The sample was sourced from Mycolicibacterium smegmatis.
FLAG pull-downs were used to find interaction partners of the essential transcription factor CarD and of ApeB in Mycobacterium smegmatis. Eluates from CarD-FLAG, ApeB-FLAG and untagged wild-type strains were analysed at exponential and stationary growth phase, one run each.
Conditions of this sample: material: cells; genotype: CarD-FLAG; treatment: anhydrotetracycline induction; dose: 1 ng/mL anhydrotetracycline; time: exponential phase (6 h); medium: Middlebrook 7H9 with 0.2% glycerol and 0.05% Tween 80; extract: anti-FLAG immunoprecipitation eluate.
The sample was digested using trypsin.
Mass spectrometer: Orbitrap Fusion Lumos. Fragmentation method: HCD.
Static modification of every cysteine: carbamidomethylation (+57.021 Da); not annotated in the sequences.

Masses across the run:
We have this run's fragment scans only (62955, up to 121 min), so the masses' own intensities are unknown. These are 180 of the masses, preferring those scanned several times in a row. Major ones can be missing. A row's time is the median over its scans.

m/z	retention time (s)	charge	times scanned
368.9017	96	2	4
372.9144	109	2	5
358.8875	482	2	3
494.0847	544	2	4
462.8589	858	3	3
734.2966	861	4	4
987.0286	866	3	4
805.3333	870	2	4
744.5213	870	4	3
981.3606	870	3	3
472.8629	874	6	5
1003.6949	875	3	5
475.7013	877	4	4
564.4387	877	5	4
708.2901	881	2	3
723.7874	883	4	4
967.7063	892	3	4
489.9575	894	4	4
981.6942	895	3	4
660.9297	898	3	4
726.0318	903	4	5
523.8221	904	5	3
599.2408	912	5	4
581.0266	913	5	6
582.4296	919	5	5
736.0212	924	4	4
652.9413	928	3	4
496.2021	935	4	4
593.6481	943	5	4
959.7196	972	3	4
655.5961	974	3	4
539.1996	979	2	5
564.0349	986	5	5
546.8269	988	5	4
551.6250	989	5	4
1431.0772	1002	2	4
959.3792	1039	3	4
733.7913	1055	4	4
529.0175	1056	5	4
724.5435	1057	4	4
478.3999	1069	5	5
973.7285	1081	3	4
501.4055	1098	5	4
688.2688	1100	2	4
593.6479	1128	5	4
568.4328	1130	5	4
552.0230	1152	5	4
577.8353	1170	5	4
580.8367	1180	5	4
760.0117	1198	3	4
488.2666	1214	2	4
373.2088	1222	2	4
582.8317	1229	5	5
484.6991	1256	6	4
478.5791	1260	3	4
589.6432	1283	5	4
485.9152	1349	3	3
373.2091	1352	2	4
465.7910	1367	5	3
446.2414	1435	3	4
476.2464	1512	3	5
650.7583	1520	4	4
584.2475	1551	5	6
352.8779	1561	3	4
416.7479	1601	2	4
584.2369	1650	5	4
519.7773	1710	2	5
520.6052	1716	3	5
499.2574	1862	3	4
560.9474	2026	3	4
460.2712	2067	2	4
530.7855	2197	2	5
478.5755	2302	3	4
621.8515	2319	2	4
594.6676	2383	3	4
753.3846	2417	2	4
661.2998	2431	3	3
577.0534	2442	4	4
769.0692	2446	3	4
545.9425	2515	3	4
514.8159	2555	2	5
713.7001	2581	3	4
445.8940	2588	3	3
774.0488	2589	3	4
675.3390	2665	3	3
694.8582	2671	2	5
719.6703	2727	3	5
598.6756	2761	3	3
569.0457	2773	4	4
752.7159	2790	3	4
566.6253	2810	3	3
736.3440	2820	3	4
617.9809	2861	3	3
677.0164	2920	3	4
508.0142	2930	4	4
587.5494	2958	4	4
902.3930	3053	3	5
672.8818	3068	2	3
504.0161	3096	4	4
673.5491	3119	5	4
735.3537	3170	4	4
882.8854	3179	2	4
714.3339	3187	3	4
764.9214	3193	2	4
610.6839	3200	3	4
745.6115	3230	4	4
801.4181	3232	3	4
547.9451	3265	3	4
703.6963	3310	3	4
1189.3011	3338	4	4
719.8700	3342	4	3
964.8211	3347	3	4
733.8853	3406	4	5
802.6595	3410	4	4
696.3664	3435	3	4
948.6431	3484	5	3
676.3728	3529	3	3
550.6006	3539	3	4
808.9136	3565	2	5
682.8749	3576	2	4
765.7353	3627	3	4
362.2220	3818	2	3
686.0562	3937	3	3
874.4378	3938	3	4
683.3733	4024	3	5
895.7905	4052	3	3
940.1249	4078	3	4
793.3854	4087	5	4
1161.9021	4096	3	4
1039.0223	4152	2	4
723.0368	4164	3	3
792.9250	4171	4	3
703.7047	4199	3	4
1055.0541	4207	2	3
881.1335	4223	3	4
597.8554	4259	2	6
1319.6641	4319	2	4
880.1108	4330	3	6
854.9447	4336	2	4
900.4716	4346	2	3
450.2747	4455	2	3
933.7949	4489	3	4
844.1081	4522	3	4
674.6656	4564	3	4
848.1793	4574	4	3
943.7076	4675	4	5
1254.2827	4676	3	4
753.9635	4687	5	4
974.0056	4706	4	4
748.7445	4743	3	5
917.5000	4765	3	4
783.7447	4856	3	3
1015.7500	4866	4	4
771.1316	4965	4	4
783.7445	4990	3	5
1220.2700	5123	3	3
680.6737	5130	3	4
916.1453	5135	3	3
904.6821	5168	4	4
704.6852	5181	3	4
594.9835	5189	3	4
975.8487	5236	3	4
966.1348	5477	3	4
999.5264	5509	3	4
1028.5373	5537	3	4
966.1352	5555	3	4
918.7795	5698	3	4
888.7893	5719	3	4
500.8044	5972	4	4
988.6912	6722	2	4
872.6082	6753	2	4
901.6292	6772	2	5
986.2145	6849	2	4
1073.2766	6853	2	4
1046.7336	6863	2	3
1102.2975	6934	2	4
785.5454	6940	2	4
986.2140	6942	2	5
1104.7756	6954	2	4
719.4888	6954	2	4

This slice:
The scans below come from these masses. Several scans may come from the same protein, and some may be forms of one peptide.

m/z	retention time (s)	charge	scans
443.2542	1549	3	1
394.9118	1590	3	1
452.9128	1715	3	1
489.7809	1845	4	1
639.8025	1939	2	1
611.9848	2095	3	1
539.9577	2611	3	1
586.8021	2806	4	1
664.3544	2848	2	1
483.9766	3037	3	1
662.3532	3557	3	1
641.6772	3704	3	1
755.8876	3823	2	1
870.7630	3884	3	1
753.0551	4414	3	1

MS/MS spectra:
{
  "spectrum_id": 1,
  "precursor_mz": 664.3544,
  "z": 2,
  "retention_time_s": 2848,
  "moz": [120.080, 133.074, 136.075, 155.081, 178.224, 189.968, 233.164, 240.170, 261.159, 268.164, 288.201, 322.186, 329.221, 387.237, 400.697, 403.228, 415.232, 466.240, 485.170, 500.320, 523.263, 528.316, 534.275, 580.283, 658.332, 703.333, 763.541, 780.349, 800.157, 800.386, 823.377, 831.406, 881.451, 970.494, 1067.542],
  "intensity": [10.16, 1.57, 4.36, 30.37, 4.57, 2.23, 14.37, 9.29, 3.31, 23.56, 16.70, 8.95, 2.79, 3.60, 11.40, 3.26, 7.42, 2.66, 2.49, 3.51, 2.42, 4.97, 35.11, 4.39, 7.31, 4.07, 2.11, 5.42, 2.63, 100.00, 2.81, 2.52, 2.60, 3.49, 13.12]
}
Ions assigned:
ion	m/z
y2 +LR	288.201
y3 +D	403.228
y6 +GQD	703.333
y7 +P	800.386
y7²⁺	400.697
y9 +GI	970.494
y10 +P	1067.542
y10²⁺	534.275
b2 +FL	261.159
b4 +PG	415.232
b5 +I	528.316
a2	233.164
a4	387.237
a5	500.320
PG internal	155.081
LPG internal	268.164
immonium F	120.080
Ranking:
1) FLPGIPGQDDLR (firm, 99%)
Source protein: Signal peptide peptidase SppA, 67K type (sppA, A0QSH0)

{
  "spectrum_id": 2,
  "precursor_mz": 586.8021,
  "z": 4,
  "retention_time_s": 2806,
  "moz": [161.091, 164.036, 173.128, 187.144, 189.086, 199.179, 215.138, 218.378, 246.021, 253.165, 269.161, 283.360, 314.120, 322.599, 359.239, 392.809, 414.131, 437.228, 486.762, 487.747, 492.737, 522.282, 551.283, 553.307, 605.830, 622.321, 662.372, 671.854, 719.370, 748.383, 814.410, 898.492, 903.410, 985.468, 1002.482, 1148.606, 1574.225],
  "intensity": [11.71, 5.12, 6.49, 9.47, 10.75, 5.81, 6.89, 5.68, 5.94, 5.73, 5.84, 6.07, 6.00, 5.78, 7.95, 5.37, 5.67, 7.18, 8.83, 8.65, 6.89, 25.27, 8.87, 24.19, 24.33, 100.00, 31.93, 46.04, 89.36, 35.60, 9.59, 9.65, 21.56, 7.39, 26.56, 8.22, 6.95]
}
Ions assigned:
ion	m/z
y3 +ALR	359.239
y8²⁺	437.228
y9²⁺ +V	486.762
y10²⁺ +A	522.282
y12²⁺ +AE	622.321
y13²⁺ +V	671.854
y21³⁺	719.370
y22³⁺ +S	748.383
b2 +TS	189.086
b9	903.410
b10 +V	1002.482
b11²⁺ +V	551.283
b10-H2O²⁺	492.737
a2	161.091
Ranking:
1) TSSGDRLDAVVAEAVAGDRDALR (good, 90%)
Source protein: RNA polymerase sigma-70 factor (MSMEG_1599, A0QSU0)

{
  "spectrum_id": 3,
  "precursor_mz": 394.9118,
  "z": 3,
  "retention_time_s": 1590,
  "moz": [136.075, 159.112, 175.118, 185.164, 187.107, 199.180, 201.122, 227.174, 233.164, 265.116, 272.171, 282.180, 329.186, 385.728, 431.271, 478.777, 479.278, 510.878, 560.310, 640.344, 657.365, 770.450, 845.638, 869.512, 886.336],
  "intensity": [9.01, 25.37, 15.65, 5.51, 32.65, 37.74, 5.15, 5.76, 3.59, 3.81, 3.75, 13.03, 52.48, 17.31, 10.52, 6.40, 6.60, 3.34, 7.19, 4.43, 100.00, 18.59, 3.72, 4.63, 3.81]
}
Ions assigned:
ion	m/z
y1 +R	175.118
y3 +KQ	431.271
y4 +E	560.310
y5 +P	657.365
y5²⁺	329.186
y6 +L	770.450
y6²⁺	385.728
y7 +V	869.512
y8²⁺ +S	478.777
b2 +LL	227.174
y5-NH3	640.344
a2	199.180
SV-CO internal	159.112
SV internal	187.107
LS internal	201.122
y8²⁺ M+1	479.278
Ranking:
1) LLSVLPEKQR (firm, 99%)
Source protein: RNA polymerase sigma-70 factor (MSMEG_1599, A0QSU0)

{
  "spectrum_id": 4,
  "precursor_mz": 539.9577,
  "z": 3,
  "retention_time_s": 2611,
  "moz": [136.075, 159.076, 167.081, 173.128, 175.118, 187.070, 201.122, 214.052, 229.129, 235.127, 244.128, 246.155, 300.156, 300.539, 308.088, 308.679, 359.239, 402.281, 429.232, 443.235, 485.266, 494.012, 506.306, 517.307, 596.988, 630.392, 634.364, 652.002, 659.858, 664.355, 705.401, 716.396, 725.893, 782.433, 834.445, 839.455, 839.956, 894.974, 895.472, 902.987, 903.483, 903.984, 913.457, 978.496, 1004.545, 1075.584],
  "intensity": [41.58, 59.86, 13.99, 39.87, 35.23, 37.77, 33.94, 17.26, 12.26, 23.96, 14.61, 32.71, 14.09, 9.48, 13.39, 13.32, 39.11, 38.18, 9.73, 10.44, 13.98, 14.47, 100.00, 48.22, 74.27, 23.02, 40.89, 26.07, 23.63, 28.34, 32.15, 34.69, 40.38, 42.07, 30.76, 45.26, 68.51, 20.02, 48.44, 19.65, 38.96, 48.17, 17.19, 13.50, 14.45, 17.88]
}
Ions assigned:
ion	m/z
y1 +R	175.118
y2 +A	246.155
y3 +I	359.239
y4 +F	506.306
y5 +Q	634.364
y6 +A	705.401
y7 +E	834.445
y9 +GI	1004.545
y10 +A	1075.584
y12²⁺ +DK	659.858
y13²⁺ +L	716.396
b2 +DA	187.070
b3 +L	300.156
b9	913.457
y2-NH3	229.129
a2	159.076
Ranking:
1) DALDKAGIEAQFIAR (firm, 99%)
Source protein: Signal peptide peptidase SppA, 67K type (sppA, A0QSH0)

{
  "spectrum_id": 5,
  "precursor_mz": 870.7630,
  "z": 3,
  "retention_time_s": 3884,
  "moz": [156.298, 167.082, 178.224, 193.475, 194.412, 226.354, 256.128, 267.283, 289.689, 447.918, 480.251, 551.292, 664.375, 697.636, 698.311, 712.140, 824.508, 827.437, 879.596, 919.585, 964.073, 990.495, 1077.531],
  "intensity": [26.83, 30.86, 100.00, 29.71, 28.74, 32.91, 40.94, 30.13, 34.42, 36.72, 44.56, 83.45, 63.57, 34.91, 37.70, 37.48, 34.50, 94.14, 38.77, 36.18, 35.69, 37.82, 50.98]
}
Ions assigned:
ion	m/z
y4	480.251
y5 +A	551.292
y6 +L	664.375
y7 +Y	827.437
y8 +Y	990.495
y9 +S	1077.531
PGT internal	256.128
Ranking:
1) KPTVAWAETYPGTMSYYLASAFR (good, 90%)
Source protein: Signal peptide peptidase SppA, 67K type (sppA, A0QSH0)

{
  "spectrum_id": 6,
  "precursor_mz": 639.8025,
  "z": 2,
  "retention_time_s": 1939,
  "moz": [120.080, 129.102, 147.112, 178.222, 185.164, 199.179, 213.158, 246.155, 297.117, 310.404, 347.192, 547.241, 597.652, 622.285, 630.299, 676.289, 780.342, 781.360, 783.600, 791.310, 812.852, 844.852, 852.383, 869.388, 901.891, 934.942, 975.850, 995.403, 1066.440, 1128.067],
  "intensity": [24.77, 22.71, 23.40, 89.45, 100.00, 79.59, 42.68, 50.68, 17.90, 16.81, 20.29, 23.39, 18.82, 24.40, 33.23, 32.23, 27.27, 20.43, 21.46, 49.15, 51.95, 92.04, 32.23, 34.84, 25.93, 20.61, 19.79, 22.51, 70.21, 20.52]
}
Ions assigned:
ion	m/z
y2 +AR	246.155
y5 +DAD	547.241
y6 +E	676.289
y7 +D	791.310
y9 +GF	995.403
y10 +A	1066.440
b2 +VL	213.158
a2	185.164
immonium F	120.080
Ranking:
1) VLAGFDEDADAR (firm, 99%)
Source protein: Signal peptide peptidase SppA, 67K type (sppA, A0QSH0)

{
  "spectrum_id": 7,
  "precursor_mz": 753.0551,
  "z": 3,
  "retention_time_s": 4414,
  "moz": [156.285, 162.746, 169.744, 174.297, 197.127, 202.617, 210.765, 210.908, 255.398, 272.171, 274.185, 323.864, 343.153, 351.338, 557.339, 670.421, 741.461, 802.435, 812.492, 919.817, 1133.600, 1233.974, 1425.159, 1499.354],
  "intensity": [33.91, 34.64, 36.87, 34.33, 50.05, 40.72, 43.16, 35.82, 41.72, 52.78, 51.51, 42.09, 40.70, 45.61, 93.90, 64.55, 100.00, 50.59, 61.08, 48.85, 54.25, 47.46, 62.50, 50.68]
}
Ions assigned:
ion	m/z
y2 +PR	272.171
y5 +TAL	557.339
y6 +I	670.421
y7 +A	741.461
y8 +A	812.492
Ranking:
1) SGLSADDVAQEVCLAAITALPR (tentative, 60%)
Source protein: RNA polymerase sigma-70 factor (MSMEG_1599, A0QSU0), if the peptide is right

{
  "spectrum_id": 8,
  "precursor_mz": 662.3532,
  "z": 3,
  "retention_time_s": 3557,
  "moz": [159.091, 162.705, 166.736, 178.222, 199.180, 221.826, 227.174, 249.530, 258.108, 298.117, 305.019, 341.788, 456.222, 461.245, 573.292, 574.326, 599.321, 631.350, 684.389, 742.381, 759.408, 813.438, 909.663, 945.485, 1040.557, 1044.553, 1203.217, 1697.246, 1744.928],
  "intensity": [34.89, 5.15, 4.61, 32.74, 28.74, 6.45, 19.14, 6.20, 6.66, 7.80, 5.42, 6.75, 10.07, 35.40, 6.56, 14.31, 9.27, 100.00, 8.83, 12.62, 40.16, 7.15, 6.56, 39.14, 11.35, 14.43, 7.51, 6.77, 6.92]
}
Ions assigned:
ion	m/z
y4	461.245
y5 +I	574.326
y6 +G	631.350
y7 +Q	759.408
y8 +W	945.485
y9 +V	1044.553
b2 +LI	227.174
b6	684.389
b7 +E	813.438
b9 +QV	1040.557
y7-NH3	742.381
a2	199.180
QE internal	258.108
immonium W	159.091
Ranking:
1) LIESLQEQVWQGIAQSR (firm, 99%)
Source protein: Signal peptide peptidase SppA, 67K type (sppA, A0QSH0)

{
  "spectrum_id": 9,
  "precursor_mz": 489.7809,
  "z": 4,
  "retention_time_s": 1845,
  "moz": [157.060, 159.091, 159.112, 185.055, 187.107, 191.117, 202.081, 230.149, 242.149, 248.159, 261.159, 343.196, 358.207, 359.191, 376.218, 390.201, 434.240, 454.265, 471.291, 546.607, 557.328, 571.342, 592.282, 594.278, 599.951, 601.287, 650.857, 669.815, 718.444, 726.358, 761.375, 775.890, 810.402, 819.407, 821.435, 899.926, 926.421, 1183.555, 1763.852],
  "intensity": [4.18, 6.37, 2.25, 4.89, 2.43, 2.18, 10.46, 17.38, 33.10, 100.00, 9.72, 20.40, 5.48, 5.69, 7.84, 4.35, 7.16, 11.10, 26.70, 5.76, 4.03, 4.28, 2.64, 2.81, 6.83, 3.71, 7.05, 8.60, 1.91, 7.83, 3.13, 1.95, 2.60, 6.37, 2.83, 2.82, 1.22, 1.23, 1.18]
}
Ions assigned: -
Ranking: unknown

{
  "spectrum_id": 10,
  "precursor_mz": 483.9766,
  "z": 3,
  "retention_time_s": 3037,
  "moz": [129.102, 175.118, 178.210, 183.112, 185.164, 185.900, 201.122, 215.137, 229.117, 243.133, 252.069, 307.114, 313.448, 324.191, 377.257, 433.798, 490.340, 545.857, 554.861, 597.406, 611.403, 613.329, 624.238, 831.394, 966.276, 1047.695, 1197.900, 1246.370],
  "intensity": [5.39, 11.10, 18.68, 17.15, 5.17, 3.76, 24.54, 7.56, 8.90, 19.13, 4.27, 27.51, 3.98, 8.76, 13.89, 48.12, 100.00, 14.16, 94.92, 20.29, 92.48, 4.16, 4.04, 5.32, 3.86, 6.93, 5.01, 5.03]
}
Ions assigned:
ion	m/z
y1 +R	175.118
y5	597.406
y6²⁺ +R	377.257
y7²⁺ +I	433.798
y8²⁺ +I	490.340
y9²⁺ +E	554.861
y10²⁺ +L	611.403
b2 +EV	229.117
y9-H2O²⁺	545.857
b3-H2O	324.191
a2	201.122
LE-CO internal	215.137
LE internal	243.133
Ranking:
1) EVLEIIRPIIVR (firm, 99%)
Source protein: RNA polymerase sigma-70 factor (MSMEG_1599, A0QSU0)

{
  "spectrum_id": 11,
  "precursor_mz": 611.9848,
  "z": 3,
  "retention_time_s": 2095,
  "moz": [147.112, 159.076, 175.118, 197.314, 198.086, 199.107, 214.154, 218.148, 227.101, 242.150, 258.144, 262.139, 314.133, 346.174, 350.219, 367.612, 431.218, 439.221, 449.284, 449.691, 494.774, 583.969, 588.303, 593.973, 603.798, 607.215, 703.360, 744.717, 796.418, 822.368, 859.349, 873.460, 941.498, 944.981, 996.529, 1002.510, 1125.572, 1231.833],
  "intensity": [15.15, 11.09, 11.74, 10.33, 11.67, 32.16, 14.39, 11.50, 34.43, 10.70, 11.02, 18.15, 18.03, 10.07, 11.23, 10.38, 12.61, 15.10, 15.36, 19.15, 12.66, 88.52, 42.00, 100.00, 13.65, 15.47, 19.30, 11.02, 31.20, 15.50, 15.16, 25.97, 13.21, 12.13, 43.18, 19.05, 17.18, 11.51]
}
Ions assigned: -
Ranking: no confident match

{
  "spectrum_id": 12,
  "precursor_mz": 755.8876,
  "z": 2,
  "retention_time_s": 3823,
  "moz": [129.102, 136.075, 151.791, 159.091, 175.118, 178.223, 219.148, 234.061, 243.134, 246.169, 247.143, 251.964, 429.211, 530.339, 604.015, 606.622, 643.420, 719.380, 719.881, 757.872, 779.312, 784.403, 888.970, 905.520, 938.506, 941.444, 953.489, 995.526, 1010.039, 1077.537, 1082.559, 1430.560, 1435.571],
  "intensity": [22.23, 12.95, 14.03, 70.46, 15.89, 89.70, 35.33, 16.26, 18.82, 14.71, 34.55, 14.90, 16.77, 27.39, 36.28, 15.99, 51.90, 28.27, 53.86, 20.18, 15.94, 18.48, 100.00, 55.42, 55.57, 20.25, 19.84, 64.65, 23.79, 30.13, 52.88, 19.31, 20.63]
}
Ions assigned:
ion	m/z
y1 +R	175.118
y8	938.506
y9 +G	995.526
y10 +S	1082.559
b2 +EL	243.134
b3 +W	429.211
immonium W	159.091
Ranking:
1) ELWSGPATFVFTR (good, 90%)
Source protein: ATP synthase epsilon chain (atpC, A0R1Z9)

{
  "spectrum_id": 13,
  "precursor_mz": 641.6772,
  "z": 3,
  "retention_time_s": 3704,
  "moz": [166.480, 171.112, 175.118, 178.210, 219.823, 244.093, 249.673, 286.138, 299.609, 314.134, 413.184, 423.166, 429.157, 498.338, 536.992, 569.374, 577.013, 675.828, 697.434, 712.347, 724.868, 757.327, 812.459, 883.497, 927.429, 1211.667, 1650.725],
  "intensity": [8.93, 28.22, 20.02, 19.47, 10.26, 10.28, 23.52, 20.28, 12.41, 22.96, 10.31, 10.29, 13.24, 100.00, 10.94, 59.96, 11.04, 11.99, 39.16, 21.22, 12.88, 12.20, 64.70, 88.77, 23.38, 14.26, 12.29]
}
Ions assigned:
ion	m/z
y1 +R	175.118
y4 +PLL	498.338
y4²⁺	249.673
y5 +A	569.374
y6 +Q	697.434
y7 +D	812.459
y8 +A	883.497
y11 +NTL	1211.667
b2 +GL	171.112
b3 +D	286.138
b7	712.347
DQ internal	244.093
PDT internal	314.134
DPDT internal	429.157
Ranking:
1) GLDPDTINTLADQAPLLR (firm, 99%)
Source protein: Signal peptide peptidase SppA, 67K type (sppA, A0QSH0)

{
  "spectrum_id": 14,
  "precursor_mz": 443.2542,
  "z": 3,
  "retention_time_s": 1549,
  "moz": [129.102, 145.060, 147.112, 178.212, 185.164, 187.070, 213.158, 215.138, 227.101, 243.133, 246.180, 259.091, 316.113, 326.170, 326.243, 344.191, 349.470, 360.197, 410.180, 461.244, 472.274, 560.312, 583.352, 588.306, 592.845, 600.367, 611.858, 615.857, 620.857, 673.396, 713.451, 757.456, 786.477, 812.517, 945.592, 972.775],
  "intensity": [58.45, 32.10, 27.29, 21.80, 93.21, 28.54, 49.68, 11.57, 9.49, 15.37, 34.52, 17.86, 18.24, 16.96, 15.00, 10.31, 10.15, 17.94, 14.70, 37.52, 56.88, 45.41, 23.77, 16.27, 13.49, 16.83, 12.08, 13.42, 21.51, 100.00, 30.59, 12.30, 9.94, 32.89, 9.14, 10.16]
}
Ions assigned:
ion	m/z
y1 +K	147.112
y2 +V	246.180
y4 +PE	472.274
y5 +K	600.367
y6 +L	713.451
y7 +V	812.517
y11²⁺	620.857
b2 +SG	145.060
y1-H2O	129.102
y11-H2O²⁺	611.858
GEE internal	316.113
PEV internal	326.170
IVL internal	326.243
Ranking:
1) SGEEIVLKPEVK (firm, 99%)
Source protein: Isocitrate dehydrogenase [NADP] (MSMEG_1654, A0QSZ3)

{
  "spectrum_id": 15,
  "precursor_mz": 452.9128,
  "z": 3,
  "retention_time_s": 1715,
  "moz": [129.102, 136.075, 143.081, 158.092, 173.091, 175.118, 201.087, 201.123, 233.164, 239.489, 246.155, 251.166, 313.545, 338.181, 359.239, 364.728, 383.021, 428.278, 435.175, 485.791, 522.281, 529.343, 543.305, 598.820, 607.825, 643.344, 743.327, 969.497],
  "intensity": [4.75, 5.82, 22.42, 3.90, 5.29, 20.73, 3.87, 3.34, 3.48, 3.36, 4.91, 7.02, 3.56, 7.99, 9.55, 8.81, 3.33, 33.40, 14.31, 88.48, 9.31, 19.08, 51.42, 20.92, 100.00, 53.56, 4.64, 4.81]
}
Ions assigned:
ion	m/z
y1 +R	175.118
y2 +A	246.155
y3 +I	359.239
y5 +GL	529.343
y8²⁺ +RVA	428.278
y9²⁺ +D	485.791
y10²⁺ +D	543.305
y11²⁺ +E	607.825
y12²⁺ +A	643.344
b2 +AA	143.081
y1-NH3	158.092
y11-H2O²⁺	598.820
AE-CO internal	173.091
AE internal	201.087
Ranking:
1) AAEDDRVAGLIAR (firm, 99%)
Source protein: Signal peptide peptidase SppA, 67K type (sppA, A0QSH0)

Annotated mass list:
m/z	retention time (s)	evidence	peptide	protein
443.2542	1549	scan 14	SGEEIVLKPEVK	Isocitrate dehydrogenase [NADP] (A0QSZ3)
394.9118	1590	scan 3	LLSVLPEKQR	RNA polymerase sigma-70 factor (A0QSU0)
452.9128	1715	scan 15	AAEDDRVAGLIAR	sppA
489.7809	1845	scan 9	unlabelled	-
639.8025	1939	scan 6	VLAGFDEDADAR	sppA
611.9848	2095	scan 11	unlabelled	-
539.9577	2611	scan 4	DALDKAGIEAQFIAR	sppA
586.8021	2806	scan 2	TSSGDRLDAVVAEAVAGDRDALR	RNA polymerase sigma-70 factor (A0QSU0)
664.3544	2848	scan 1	FLPGIPGQDDLR	sppA
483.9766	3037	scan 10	EVLEIIRPIIVR	RNA polymerase sigma-70 factor (A0QSU0)
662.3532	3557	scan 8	LIESLQEQVWQGIAQSR	sppA
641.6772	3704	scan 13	GLDPDTINTLADQAPLLR	sppA
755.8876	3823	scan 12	ELWSGPATFVFTR	atpC
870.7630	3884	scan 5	KPTVAWAETYPGTMSYYLASAFR	sppA
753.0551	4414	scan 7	SGLSADDVAQEVCLAAITALPR (uncertain)	RNA polymerase sigma-70 factor (A0QSU0), if the peptide is right

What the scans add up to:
- Scans 1, 4, 5, 6, 8, 13 and 15: 7 peptides of Signal peptide peptidase SppA, 67K type (sppA, A0QSH0). These scans cover residues 4-15, 74-86, 111-133, 157-171, 197-231 and 521-532 of its 594 residues.
- Scans 2, 3 and 10: 3 peptides of RNA polymerase sigma-70 factor (MSMEG_1599, A0QSU0). These scans cover residues 2-36 and 133-142 of its 192 residues. Scan 7 may belong here too.